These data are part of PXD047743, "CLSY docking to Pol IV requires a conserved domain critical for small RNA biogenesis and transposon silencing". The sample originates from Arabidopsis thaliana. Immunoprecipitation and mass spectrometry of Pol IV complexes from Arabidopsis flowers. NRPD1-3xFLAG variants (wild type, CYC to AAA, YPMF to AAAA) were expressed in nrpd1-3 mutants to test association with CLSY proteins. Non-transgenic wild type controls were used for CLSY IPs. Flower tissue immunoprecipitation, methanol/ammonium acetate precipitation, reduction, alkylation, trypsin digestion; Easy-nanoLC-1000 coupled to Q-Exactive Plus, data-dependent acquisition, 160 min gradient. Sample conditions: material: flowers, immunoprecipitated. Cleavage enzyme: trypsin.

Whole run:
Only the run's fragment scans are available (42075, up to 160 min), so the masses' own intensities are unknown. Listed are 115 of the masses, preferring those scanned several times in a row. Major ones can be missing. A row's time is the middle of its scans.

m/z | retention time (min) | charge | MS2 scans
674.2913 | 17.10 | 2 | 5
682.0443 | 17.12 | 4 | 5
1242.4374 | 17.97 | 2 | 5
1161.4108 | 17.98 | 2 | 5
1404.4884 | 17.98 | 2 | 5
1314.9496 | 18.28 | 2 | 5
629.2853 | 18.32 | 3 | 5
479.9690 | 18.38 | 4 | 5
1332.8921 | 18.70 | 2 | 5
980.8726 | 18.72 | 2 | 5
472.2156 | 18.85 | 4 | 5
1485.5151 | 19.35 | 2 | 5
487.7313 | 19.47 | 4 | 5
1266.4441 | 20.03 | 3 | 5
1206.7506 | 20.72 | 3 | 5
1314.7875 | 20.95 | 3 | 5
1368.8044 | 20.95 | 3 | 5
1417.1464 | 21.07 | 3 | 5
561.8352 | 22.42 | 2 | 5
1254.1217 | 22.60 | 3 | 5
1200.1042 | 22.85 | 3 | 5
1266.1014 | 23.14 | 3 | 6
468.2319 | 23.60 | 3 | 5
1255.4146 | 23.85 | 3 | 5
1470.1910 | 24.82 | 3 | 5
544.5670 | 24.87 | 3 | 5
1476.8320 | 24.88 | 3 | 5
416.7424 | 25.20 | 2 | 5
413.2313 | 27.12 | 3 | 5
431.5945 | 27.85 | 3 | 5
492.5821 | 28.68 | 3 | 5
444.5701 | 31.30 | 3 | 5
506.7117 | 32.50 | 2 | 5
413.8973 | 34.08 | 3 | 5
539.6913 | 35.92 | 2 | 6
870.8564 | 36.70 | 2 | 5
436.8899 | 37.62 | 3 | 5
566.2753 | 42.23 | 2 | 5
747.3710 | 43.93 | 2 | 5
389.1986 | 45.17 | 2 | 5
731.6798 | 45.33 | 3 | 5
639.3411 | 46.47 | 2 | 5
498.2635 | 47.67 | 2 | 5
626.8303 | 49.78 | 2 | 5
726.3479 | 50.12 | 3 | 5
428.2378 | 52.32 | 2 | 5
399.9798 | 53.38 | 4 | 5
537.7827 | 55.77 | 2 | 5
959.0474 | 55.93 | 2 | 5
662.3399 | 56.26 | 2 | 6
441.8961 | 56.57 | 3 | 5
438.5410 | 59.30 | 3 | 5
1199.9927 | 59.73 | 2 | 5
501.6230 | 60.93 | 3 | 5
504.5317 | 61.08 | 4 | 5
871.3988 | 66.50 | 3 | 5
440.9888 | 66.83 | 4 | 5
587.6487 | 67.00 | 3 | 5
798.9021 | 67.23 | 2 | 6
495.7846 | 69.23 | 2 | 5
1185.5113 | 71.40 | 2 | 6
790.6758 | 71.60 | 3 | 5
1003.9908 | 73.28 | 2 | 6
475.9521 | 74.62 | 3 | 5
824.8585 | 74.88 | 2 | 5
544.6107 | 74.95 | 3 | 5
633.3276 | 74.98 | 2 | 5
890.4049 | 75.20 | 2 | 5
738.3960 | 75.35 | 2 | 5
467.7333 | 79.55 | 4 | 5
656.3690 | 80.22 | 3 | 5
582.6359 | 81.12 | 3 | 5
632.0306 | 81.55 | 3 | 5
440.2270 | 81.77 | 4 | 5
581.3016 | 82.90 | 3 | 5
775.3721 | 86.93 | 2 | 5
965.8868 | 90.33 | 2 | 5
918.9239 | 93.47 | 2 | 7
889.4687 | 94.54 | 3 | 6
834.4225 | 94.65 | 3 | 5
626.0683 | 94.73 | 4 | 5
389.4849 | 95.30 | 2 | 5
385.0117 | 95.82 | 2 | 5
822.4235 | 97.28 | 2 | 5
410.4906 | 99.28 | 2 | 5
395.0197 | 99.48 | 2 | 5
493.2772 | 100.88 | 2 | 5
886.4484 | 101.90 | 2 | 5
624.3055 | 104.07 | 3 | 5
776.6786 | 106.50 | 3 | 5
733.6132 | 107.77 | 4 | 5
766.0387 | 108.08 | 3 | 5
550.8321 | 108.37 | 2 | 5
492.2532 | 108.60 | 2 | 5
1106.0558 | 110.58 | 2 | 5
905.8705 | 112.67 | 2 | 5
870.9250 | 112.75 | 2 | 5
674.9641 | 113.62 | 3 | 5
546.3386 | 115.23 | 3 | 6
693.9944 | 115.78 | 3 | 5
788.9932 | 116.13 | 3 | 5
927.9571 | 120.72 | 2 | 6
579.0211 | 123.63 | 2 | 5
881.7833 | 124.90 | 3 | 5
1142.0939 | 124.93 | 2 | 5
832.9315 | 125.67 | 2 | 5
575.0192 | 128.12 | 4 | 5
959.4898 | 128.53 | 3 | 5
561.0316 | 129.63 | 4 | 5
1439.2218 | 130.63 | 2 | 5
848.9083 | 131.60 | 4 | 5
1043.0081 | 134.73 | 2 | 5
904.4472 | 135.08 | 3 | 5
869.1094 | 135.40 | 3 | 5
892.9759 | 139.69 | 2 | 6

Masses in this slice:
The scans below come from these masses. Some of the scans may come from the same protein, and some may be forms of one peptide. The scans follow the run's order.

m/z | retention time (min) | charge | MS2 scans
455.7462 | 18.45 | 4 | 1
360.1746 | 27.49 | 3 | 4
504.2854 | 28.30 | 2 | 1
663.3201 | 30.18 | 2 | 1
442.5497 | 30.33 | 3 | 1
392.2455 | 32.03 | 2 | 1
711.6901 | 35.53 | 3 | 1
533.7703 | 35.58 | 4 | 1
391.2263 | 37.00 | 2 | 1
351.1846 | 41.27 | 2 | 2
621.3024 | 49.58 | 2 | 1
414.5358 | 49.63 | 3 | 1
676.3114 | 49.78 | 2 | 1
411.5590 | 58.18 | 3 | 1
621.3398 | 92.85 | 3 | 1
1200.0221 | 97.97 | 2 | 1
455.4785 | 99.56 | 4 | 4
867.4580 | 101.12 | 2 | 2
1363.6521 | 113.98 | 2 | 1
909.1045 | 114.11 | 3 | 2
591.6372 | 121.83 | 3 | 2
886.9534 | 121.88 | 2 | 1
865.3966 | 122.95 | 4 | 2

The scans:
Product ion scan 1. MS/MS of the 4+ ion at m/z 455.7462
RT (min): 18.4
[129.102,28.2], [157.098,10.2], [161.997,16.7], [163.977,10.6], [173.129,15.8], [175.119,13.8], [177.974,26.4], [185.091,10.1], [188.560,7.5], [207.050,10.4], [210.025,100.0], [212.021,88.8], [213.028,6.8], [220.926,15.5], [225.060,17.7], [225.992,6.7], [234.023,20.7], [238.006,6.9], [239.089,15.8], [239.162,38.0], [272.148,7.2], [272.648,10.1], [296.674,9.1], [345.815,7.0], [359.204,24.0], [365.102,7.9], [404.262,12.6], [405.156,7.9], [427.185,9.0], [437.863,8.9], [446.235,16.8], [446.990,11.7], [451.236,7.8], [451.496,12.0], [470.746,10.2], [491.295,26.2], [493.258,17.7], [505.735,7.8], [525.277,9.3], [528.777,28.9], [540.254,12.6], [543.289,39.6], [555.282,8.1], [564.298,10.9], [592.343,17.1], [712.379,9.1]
ID: SGTKRPASEAAATTSTKR - probable, 90%
Annotation: 175.119 y1 | 404.262 y3 | 491.295 y4 | 592.343 y5 | 296.674 y5²⁺ | 493.258 b10²⁺ | 528.777 b11²⁺ | 564.298 b12²⁺

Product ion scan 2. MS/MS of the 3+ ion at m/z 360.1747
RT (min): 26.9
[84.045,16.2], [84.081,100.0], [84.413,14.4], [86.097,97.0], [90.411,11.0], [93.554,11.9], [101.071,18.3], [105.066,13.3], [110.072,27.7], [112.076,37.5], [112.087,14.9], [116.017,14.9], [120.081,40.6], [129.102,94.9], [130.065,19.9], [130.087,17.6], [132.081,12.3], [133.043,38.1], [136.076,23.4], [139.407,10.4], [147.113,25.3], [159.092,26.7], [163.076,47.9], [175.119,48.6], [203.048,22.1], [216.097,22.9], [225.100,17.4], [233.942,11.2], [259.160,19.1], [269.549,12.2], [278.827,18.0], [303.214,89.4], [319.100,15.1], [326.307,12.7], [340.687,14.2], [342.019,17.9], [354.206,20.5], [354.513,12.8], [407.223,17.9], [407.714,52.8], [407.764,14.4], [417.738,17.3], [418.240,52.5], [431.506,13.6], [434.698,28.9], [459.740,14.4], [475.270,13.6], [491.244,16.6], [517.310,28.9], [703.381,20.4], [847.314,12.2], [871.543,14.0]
ID: C(cam)SQWVDKR - confident, 99%
Annotation: 175.119 y1 | 303.214 y2 | 418.240 y3 | 517.310 y4 | 259.160 y4²⁺ | 703.381 y5 | 459.740 y7²⁺ | 407.223 y6-H2O²⁺ | 407.714 y6-NH3²⁺ | 133.043 a1 | 84.045 imm(Q-NH3) | 84.081 imm(K-NH3) | 101.071 imm(Q) | 112.087 imm(R-NH3) | 159.092 imm(W)

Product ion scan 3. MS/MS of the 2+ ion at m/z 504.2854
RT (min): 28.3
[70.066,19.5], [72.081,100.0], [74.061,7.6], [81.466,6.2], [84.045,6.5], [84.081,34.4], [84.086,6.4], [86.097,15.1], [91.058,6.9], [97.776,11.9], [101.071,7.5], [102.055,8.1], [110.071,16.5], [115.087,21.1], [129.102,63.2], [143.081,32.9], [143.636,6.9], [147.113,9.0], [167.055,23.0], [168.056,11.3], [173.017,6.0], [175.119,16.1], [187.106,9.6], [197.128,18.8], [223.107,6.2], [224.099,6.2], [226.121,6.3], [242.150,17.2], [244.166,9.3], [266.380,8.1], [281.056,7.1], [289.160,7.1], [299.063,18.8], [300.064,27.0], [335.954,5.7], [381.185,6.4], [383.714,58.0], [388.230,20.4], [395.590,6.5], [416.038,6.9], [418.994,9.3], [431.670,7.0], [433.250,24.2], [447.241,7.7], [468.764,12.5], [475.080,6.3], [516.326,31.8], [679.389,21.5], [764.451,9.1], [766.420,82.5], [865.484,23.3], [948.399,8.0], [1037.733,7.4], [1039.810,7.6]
ID: AAVSYKVNR - confident, 99%
Annotation: 175.119 y1 | 289.160 y2 | 388.230 y3 | 516.326 y4 | 679.389 y5 | 766.420 y6 | 383.714 y6²⁺ | 865.484 y7 | 433.250 y7²⁺ | 468.764 y8²⁺ | 143.081 b2 | 242.150 b3 | 115.087 a2 | 187.106 internal VS | 72.081 imm(V) | 84.081 imm(K-NH3)

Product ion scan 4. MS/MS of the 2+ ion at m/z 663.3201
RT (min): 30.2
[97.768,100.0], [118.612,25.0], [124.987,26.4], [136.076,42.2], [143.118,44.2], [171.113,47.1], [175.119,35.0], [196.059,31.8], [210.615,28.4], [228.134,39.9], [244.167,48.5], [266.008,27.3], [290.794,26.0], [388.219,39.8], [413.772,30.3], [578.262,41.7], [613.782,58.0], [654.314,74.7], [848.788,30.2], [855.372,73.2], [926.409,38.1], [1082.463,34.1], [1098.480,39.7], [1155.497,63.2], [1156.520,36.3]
ID: VAGATASASAESGPK with a sodium ion in place of a proton (+21.982 Da); the site is not settled - probable, 90%
Annotation: 244.167 y2 | 388.219 y4 | 855.372 y9 | 926.409 y10 | 578.262 y13²⁺ | 613.782 y14²⁺ | 171.113 b2 | 228.134 b3 | 1082.463 b13 | 143.118 a2 | 654.314 precursor-H2O²⁺

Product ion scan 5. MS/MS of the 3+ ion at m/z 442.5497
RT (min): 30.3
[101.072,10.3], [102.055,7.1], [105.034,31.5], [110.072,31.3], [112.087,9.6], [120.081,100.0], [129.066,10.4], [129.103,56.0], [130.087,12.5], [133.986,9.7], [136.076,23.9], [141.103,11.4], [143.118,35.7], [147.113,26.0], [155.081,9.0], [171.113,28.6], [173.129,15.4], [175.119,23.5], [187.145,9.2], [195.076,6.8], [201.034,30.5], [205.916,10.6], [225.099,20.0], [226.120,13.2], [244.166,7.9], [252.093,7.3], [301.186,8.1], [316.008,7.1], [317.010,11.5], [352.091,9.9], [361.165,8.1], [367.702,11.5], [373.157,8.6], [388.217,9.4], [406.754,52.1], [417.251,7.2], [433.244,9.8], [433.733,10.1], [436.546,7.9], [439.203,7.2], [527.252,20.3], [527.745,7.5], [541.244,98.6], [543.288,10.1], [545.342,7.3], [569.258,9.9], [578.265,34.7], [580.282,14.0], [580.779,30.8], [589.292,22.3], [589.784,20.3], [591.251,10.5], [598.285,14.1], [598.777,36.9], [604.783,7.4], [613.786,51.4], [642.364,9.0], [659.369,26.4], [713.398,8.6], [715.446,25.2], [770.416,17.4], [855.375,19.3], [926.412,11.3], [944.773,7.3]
The same neutral mass as scan 4, at another charge and at about the same time. Shared peaks include scan 4's b2, y2, y4, y9, y10, y13²⁺ and y14²⁺.
ID: VAGATASASAESGPK + a sodium ion in place of a proton (+21.982 Da) (site open) - probable, 90%
Annotation: 147.113 y1 | 244.166 y2 | 301.186 y3 | 388.217 y4 | 855.375 y9 | 926.412 y10 | 578.265 y13²⁺ | 613.786 y14²⁺ | 171.113 b2 | 129.103 y1-H2O | 130.087 y1-NH3 | 541.244 y12-NH3²⁺ | 569.258 y13-H2O²⁺ | 604.783 y14-H2O²⁺ | 143.118 a2 | 436.546 precursor-H2O³⁺

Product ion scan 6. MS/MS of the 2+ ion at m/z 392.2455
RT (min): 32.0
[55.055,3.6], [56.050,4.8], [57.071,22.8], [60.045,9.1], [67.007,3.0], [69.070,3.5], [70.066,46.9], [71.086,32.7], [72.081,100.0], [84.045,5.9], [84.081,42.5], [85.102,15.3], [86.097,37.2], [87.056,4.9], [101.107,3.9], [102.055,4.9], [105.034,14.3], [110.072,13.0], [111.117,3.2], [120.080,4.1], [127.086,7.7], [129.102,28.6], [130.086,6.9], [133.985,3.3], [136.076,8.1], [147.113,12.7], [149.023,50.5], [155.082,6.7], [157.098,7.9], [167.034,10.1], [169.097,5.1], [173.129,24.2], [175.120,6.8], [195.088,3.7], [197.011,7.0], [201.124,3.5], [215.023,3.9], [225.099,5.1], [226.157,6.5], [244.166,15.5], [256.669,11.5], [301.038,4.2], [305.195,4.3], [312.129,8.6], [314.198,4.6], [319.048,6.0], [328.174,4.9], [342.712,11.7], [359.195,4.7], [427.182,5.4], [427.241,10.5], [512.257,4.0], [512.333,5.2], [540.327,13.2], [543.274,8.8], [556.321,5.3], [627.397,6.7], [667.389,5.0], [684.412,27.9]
ID: VGNRLPK - probable, 95%
Annotation: 147.113 y1 | 244.166 y2 | 627.397 y5 | 314.198 y5²⁺ | 684.412 y6 | 342.712 y6²⁺ | 157.098 b2 | 427.241 b4 | 540.327 b5 | 130.086 y1-NH3 | 226.157 y2-H2O | 667.389 y6-NH3 | 129.102 a2 | 512.333 a5 | 328.174 internal GNR | 70.066 imm(P) | 72.081 imm(V) | 84.081 imm(K-NH3) | 86.097 imm(L/I) | 87.056 imm(N) | 101.107 imm(K)

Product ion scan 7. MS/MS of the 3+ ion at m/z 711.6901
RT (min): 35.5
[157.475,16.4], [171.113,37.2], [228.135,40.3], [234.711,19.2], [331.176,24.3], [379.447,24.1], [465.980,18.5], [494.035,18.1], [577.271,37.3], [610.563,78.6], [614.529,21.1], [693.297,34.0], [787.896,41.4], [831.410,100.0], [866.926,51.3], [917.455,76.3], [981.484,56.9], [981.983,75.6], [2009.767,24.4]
ID: VAGATASASAESGPKVSEDKNR as its M+1 isotope - probable, 90%
Annotation: 787.896 y15²⁺ | 831.410 y16²⁺ | 866.926 y17²⁺ | 917.455 y18²⁺ | 981.484 y20²⁺ | 171.113 b2 | 228.135 b3 | 981.983 y20²⁺ M+1

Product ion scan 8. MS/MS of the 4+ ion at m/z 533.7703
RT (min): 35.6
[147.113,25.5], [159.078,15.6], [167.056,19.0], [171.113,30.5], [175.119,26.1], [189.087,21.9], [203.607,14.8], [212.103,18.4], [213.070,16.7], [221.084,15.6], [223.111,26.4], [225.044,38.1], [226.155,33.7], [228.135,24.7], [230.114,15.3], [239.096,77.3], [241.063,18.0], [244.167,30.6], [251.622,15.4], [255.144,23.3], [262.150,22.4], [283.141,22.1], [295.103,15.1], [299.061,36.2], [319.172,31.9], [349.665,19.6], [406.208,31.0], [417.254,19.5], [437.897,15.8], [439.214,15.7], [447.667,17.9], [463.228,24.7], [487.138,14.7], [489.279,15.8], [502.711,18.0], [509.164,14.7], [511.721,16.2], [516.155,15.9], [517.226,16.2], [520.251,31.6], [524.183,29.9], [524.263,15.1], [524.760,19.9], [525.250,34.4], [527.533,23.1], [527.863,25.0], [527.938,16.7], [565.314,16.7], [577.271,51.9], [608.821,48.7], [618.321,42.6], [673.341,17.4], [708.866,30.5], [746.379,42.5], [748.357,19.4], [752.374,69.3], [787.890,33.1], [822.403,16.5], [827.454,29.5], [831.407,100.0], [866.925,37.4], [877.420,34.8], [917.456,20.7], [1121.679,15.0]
ID: VAGATASASAESGPKVSEDKNR - confident, 99%
Annotation: 175.119 y1 | 417.254 y3 | 748.357 y6 | 608.821 y11²⁺ | 406.208 y11³⁺ | 673.341 y12²⁺ | 708.866 y13²⁺ | 752.374 y14²⁺ | 787.890 y15²⁺ | 831.407 y16²⁺ | 866.925 y17²⁺ | 917.456 y18²⁺ | 171.113 b2 | 228.135 b3 | 822.403 y16-H2O²⁺ | 212.103 internal GAT-H2O | 230.114 internal GAT
Further peaks fit a co-eluting peptide: STMQELNSR, charge 2, m/z 533.25; its peaks: 189.087 b2 | 262.150 y2 | 489.279 y4 | 618.321 y5 | 746.379 y6 | 877.420 y7

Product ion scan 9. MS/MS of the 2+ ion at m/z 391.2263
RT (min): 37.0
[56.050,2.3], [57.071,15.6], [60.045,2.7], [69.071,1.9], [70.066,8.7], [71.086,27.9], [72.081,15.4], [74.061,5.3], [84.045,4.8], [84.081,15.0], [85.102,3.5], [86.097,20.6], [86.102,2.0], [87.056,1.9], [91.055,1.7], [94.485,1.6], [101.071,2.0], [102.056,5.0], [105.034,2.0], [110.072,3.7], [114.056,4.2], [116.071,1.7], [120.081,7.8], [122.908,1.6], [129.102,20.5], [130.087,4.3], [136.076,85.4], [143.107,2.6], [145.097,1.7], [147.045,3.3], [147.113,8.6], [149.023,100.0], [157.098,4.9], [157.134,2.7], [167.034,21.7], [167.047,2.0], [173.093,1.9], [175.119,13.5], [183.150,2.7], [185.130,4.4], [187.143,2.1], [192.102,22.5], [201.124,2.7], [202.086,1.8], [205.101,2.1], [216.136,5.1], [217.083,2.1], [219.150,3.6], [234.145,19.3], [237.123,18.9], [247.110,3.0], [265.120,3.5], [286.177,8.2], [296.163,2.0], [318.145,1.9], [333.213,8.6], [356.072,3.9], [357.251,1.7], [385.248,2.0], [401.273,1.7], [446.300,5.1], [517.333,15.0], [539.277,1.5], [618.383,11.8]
ID: YTALVSK - confident, 98%
Annotation: 147.113 y1 | 234.145 y2 | 333.213 y3 | 446.300 y4 | 517.333 y5 | 618.383 y6 | 265.120 b2 | 129.102 y1-H2O | 130.087 y1-NH3 | 216.136 y2-H2O | 247.110 b2-H2O | 318.145 b3-H2O | 237.123 a2 | 286.177 internal TAL | 60.045 imm(S) | 72.081 imm(V) | 74.061 imm(T) | 84.081 imm(K-NH3) | 86.097 imm(L/I) | 136.076 imm(Y)

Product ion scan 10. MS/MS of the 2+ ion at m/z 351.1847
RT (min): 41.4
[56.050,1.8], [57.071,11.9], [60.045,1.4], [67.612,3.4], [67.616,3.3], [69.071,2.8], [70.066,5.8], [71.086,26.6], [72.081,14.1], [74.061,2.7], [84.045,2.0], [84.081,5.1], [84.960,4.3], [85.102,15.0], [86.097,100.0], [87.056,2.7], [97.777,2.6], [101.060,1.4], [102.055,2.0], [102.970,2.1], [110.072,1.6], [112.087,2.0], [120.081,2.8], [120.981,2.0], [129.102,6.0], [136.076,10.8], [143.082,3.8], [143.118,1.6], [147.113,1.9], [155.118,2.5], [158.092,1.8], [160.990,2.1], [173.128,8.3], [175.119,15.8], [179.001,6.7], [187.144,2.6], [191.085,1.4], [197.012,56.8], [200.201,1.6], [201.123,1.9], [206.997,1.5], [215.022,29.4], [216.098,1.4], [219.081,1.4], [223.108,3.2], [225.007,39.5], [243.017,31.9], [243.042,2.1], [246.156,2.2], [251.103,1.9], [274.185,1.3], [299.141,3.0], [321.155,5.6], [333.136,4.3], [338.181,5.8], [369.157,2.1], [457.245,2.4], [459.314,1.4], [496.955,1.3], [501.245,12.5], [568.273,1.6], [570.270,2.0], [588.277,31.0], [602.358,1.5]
ID: no reliable match

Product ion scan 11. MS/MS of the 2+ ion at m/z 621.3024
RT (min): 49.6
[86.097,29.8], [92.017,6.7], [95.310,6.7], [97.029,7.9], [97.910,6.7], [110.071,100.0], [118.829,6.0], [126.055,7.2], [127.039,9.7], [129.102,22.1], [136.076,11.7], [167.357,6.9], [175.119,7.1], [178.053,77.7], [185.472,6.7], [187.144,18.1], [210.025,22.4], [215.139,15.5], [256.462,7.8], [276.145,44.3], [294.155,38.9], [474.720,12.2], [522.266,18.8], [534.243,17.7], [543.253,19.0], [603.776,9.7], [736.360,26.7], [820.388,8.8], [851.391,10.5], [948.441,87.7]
ID: GVHPDVDYSPR - probable, 90%
Annotation: 175.119 y1 | 522.266 y4 | 736.360 y6 | 851.391 y7 | 948.441 y8 | 474.720 y8²⁺ | 543.253 y9²⁺ | 294.155 b3 | 534.243 b10²⁺ | 276.145 b3-H2O | 129.102 a2 | 110.071 imm(H) | 136.076 imm(Y)

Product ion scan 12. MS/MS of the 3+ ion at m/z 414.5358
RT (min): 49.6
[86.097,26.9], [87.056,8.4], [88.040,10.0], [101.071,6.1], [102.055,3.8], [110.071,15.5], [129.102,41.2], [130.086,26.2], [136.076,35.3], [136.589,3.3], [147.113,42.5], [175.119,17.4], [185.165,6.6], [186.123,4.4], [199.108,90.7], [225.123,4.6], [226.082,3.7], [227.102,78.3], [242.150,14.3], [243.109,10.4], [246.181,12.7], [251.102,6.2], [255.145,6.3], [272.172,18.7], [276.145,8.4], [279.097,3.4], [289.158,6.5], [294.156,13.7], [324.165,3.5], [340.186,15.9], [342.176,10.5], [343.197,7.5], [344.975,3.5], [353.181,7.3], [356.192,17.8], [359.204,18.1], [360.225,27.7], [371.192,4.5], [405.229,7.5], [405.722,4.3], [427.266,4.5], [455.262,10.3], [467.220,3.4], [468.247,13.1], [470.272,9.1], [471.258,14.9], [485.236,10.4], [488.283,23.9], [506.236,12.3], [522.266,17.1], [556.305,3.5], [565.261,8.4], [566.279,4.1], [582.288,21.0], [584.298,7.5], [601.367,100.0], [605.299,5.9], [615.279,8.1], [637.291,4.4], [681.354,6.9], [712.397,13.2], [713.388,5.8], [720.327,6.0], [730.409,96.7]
The same neutral mass as scan 11, at another charge and at about the same time. Shared peaks include scan 11's b3, y1 and y4.
ID: GVHPDVDYSPR - confident, 99%
Annotation: 175.119 y1 | 272.172 y2 | 136.589 y2²⁺ | 359.204 y3 | 522.266 y4 | 637.291 y5 | 294.156 b3 | 506.236 b5 | 605.299 b6 | 720.327 b7 | 255.145 y2-NH3 | 342.176 y3-NH3 | 276.145 b3-H2O | 129.102 a2 | 88.040 imm(D) | 110.071 imm(H) | 136.076 imm(Y)

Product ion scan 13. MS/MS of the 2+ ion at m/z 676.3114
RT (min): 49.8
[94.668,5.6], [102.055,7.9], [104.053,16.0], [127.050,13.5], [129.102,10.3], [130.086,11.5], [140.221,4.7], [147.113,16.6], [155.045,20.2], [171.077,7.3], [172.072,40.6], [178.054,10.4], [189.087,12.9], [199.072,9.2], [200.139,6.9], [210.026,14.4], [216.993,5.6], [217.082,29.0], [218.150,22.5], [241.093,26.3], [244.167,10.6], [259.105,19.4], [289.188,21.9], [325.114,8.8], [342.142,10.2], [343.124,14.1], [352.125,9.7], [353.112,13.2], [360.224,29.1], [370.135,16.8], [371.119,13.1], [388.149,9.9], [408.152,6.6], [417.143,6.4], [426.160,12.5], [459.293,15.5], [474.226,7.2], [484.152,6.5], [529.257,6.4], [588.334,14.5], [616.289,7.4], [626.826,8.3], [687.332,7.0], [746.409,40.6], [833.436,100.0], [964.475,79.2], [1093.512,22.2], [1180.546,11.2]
ID: GNSEMSASEVAAAK - confident, 99%
Annotation: 147.113 y1 | 218.150 y2 | 289.188 y3 | 360.224 y4 | 459.293 y5 | 588.334 y6 | 746.409 y8 | 833.436 y9 | 964.475 y10 | 1093.512 y11 | 1180.546 y12 | 172.072 b2 | 259.105 b3 | 388.149 b4 | 129.102 y1-H2O | 130.086 y1-NH3 | 200.139 y2-H2O | 474.226 y10-NH3²⁺ | 155.045 b2-NH3 | 241.093 b3-H2O | 370.135 b4-H2O | 371.119 b4-NH3 | 189.087 internal SE-CO | 199.072 internal SE-H2O | 217.082 internal SE | 102.055 imm(E) | 104.053 imm(M)

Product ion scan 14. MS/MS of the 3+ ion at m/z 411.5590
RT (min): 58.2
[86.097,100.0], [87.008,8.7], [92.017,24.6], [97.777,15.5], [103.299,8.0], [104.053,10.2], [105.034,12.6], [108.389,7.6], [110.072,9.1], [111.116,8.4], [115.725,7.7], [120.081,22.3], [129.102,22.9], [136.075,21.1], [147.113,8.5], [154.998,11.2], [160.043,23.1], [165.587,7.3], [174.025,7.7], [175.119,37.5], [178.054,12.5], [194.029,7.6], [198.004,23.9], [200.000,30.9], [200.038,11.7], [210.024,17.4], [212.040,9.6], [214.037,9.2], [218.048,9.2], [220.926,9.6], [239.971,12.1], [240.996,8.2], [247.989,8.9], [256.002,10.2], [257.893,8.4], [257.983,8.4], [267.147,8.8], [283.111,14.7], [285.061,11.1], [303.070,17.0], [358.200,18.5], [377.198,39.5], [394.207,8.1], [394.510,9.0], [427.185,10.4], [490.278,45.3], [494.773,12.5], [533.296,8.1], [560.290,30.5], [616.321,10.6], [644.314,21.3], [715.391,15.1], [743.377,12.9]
ID: LMRDQVIMAR - confident, 99%
Annotation: 175.119 y1 | 377.198 y3 | 490.278 y4 | 494.773 y8²⁺ | 560.290 y9²⁺ | 644.314 b5 | 743.377 b6 | 616.321 a5 | 715.391 a6 | 86.097 imm(L/I) | 104.053 imm(M)

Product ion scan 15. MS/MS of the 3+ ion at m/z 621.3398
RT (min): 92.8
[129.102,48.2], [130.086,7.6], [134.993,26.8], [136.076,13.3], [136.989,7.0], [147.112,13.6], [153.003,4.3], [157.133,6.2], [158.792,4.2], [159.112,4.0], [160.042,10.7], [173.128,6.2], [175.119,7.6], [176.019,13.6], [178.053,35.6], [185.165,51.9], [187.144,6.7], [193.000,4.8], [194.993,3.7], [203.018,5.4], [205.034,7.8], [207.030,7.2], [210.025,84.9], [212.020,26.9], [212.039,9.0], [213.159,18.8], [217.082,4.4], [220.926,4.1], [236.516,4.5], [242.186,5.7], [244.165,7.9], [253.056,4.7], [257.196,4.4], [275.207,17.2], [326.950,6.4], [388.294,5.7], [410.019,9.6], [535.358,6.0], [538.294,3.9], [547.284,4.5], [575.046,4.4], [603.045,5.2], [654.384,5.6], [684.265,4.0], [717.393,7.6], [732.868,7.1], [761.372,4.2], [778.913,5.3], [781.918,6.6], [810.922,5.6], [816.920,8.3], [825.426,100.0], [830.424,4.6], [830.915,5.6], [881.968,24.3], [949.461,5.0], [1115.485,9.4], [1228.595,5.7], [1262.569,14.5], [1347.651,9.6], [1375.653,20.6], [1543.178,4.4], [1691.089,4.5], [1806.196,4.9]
ID: VLSEEERAAENVFIKK - confident, 99%
Annotation: 147.112 y1 | 275.207 y2 | 388.294 y3 | 535.358 y4 | 717.393 y12²⁺ | 825.426 y14²⁺ | 881.968 y15²⁺ | 213.159 b2 | 129.102 y1-H2O | 130.086 y1-NH3 | 257.196 y2-H2O | 816.920 y14-NH3²⁺ | 185.165 a2

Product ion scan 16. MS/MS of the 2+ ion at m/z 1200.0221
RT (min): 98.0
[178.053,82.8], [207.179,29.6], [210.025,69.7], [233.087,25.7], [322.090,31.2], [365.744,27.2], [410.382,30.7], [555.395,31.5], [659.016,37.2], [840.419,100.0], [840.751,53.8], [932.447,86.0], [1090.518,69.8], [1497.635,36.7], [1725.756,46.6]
ID: MLNDEAVEYEDGTPATEAQMGK - possible, 60%
Annotation: 932.447 y9 | 1090.518 y11 | 1497.635 y14 | 1725.756 y16

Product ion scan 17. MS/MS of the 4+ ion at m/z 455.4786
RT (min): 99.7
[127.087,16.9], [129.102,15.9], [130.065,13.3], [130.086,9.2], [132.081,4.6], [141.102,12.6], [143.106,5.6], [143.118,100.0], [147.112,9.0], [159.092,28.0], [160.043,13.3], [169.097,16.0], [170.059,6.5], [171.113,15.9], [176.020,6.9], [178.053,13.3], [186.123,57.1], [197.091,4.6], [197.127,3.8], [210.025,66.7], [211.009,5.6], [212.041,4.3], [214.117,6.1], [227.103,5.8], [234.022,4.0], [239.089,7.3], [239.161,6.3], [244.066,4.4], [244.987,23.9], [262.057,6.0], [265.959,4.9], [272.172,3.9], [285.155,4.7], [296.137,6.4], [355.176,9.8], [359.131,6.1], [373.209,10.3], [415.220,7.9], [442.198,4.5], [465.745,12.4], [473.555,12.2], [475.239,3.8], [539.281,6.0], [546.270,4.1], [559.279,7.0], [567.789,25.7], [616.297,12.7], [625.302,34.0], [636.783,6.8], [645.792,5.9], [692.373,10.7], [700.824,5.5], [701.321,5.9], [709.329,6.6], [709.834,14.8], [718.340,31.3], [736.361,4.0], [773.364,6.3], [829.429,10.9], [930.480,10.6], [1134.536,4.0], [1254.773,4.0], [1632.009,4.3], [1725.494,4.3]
ID: GLNVWDGFTHRYPEK - confident, 99%
Annotation: 147.112 y1 | 373.209 y3 | 692.373 y5 | 829.429 y6 | 415.220 y6²⁺ | 930.480 y7 | 465.745 y7²⁺ | 539.281 y8²⁺ | 567.789 y9²⁺ | 625.302 y10²⁺ | 718.340 y11²⁺ | 171.113 b2 | 285.155 b3 | 129.102 y1-H2O | 130.086 y1-NH3 | 559.279 y9-NH3²⁺ | 616.297 y10-H2O²⁺ | 709.834 y11-NH3²⁺ | 143.118 a2 | 186.123 internal NV-CO | 214.117 internal NV | 227.103 internal PE | 546.270 internal RYPE | 159.092 imm(W)

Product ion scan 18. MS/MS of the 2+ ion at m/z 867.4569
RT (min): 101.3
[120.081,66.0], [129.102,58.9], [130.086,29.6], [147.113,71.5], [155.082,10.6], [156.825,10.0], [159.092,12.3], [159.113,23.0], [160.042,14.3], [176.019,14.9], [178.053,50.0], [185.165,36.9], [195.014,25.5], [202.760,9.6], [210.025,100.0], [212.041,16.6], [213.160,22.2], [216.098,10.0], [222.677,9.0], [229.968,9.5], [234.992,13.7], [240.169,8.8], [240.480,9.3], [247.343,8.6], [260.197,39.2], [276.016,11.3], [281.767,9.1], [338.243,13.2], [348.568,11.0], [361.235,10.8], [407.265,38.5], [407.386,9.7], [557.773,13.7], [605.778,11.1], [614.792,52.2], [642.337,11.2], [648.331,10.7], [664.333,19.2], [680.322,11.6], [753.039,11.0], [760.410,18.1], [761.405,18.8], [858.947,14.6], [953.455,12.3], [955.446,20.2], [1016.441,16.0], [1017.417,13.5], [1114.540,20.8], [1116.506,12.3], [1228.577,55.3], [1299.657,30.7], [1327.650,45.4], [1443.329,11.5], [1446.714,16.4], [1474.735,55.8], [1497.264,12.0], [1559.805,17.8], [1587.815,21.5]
Compared with scan 15, this peptide measures about 128.10 Da lighter. Shared peaks include scan 15's b2 and y1. Moved by the same mass: scan 15's y3 to 260.197 (y2 here), y4 to 407.265 (y3 here).
ID: VLSEEERAAENVFIK - probable, 90%
Annotation: 147.113 y1 | 260.197 y2 | 407.265 y3 | 213.160 b2 | 1114.540 b10 | 557.773 b10²⁺ | 1228.577 b11 | 614.792 b11²⁺ | 1327.650 b12 | 664.333 b12²⁺ | 1474.735 b13 | 1587.815 b14 | 129.102 y1-H2O | 130.086 y1-NH3 | 185.165 a2 | 1299.657 a12 | 1446.714 a13 | 1559.805 a14 | 858.947 precursor-NH3²⁺ | 120.081 imm(F)

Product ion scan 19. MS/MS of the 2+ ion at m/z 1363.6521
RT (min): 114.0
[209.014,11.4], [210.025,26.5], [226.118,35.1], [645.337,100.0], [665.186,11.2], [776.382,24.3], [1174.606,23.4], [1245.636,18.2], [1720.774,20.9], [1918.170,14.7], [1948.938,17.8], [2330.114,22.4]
ID: GNPQPVNAAGVESGSDAPTSLMPGLC(cam)AK as its M+1 isotope - possible, 50%; or GNPQPVN(deam)AAGVESGSDAPTSLMPGLC(cam)AK - unlikely, 5%
Annotation (best match): 645.337 y6 | 776.382 y7 | 1174.606 y11 | 1245.636 y12 | 1720.774 y17 | 2330.114 b25-H2O | 226.118 internal PQ

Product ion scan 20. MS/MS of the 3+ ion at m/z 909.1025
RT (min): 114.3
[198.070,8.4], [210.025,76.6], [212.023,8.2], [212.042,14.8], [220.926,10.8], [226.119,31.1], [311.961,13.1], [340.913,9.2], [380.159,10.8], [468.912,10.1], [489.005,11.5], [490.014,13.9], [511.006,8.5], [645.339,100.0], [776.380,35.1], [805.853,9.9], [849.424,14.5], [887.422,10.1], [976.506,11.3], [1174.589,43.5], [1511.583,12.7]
ID: GNPQPVNAAGVESGSDAPTSLMPGLC(cam)AK - possible, 60%
Annotation: 645.339 y6 | 776.380 y7 | 976.506 y9 | 1174.589 y11 | 849.424 b9 | 380.159 b4-NH3 | 226.119 internal PQ

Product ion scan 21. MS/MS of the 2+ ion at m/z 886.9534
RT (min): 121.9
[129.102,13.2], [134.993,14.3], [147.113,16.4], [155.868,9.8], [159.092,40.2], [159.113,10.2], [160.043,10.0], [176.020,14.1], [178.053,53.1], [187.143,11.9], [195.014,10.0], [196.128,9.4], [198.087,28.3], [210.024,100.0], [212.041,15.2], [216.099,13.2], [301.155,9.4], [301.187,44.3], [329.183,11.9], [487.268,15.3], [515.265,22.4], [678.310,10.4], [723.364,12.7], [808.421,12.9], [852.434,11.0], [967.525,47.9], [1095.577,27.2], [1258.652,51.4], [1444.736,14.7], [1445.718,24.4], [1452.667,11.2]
ID: ASGLWYQSFLRDTTK - probable, 90%
Annotation: 147.113 y1 | 967.525 y8 | 1095.577 y9 | 1258.652 y10 | 1444.736 y11 | 216.099 b3 | 329.183 b4 | 515.265 b5 | 129.102 y1-H2O | 198.087 b3-H2O | 301.187 a4 | 487.268 a5 | 159.092 imm(W)

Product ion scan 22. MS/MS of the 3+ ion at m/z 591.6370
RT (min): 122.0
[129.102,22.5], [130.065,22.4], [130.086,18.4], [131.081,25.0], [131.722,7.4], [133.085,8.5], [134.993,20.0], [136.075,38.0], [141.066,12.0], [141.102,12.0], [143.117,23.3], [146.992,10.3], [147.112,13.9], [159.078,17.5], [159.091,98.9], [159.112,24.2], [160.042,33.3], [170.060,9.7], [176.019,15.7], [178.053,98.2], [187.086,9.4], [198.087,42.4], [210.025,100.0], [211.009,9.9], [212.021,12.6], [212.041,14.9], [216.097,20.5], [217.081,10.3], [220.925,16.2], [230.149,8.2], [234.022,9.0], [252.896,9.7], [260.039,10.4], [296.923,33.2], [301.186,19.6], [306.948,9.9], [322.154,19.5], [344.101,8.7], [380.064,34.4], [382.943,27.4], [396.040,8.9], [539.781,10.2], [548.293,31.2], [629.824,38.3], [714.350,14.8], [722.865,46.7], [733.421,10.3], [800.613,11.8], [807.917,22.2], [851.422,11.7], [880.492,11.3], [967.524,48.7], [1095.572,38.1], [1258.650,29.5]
Same neutral mass as scan 21, at another charge and at about the same time. The peaks in common include that scan's b3, y1, y8, y9 and y10.
ID: ASGLWYQSFLRDTTK - confident, 99%
Annotation: 147.112 y1 | 733.421 y6 | 880.492 y7 | 967.524 y8 | 1095.572 y9 | 548.293 y9²⁺ | 1258.650 y10 | 629.824 y10²⁺ | 722.865 y11²⁺ | 807.917 y13²⁺ | 851.422 y14²⁺ | 159.078 b2 | 216.097 b3 | 129.102 y1-H2O | 130.086 y1-NH3 | 230.149 y2-H2O | 539.781 y9-NH3²⁺ | 714.350 y11-NH3²⁺ | 141.066 b2-H2O | 198.087 b3-H2O | 131.081 a2 | 217.081 internal DT | 136.075 imm(Y) | 159.091 imm(W)

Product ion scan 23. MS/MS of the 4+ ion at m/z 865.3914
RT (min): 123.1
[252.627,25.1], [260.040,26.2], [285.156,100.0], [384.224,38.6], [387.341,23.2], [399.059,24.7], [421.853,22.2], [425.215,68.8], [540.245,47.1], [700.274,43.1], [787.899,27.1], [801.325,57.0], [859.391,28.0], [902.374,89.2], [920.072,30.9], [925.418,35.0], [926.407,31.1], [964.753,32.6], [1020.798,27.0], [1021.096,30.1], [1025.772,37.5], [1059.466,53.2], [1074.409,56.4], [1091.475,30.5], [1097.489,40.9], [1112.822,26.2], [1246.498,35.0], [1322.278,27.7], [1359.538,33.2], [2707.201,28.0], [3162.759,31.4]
ID: GLNVWDGFTHRYPEKGGADLGNGDTTC(cam)DSYR - probable, 90%
Annotation: 425.215 y3 | 540.245 y4 | 700.274 y5 | 801.325 y6 | 902.374 y7 | 1074.409 y9 | 925.418 y25³⁺ | 1025.772 y27³⁺ | 285.156 b3 | 384.224 b4

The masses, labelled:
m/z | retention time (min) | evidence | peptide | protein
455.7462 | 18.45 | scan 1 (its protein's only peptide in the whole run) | SGTKRPASEAAATTSTKR | At1g61730 (rests on one peptide)
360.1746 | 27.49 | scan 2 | C(cam)SQWVDKR | TGG2
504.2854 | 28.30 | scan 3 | AAVSYKVNR | Expressed protein (O80503)
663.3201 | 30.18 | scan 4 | VAGATASASAESGPK and a sodium ion in place of a proton (+21.982 Da), position not fixed by the fragments | At2g27730
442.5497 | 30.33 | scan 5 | VAGATASASAESGPK + a sodium ion in place of a proton (+21.982 Da) (site open) | At2g27730
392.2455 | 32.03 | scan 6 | VGNRLPK | TGG2 (or a close relative)
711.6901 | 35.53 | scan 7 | VAGATASASAESGPKVSEDKNR as its M+1 isotope | At2g27730
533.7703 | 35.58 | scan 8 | VAGATASASAESGPKVSEDKNR | At2g27730
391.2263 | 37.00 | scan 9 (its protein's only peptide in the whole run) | YTALVSK | PHT1-6 (rests on one peptide)
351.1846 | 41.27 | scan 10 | unlabelled | -
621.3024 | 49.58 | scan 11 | GVHPDVDYSPR | LHT2
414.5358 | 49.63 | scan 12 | GVHPDVDYSPR | LHT2
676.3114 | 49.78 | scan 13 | GNSEMSASEVAAAK | LHT2
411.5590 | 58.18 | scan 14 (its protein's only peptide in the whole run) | LMRDQVIMAR | GAUT1 (rests on one peptide)
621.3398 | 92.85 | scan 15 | VLSEEERAAENVFIKK | At2g27730
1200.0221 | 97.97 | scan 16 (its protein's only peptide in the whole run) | MLNDEAVEYEDGTPATEAQMGK (uncertain) | CYC1-2, if the peptide is right (rests on one peptide)
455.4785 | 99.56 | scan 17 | GLNVWDGFTHRYPEK | TGG2 (or a close relative)
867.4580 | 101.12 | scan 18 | VLSEEERAAENVFIK | At2g27730
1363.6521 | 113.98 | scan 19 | GNPQPVNAAGVESGSDAPTSLMPGLC(cam)AK as its M+1 isotope (uncertain) | Expressed protein (O80503), if the peptide is right
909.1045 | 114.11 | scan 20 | GNPQPVNAAGVESGSDAPTSLMPGLC(cam)AK (uncertain) | Expressed protein (O80503), if the peptide is right
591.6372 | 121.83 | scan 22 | ASGLWYQSFLRDTTK | TGG2
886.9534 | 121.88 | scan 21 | ASGLWYQSFLRDTTK | TGG2
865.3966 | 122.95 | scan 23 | GLNVWDGFTHRYPEKGGADLGNGDTTC(cam)DSYR | TGG2

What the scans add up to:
- Scans 2, 6, 17, 21, 22 and 23: 5 peptides of Myrosinase 2 (TGG2, Q9C5C2). These scans cover residues 77-107, 236-243, 332-338 and 513-527 of its 547 residues. 2 of the peptides could also come from a close relative.
- Scans 4, 5, 7, 8, 15 and 18: 4 peptides of Uncharacterized protein At2g27730, mitochondrial (At2g27730, Q9ZUX4). These scans cover residues 19-34 and 61-82 of its 113 residues.
- Scans 11, 12 and 13: 2 peptides of Lysine histidine transporter 2 (LHT2, Q9LRB5). These scans cover residues 2-15 and 202-212 of its 441 residues.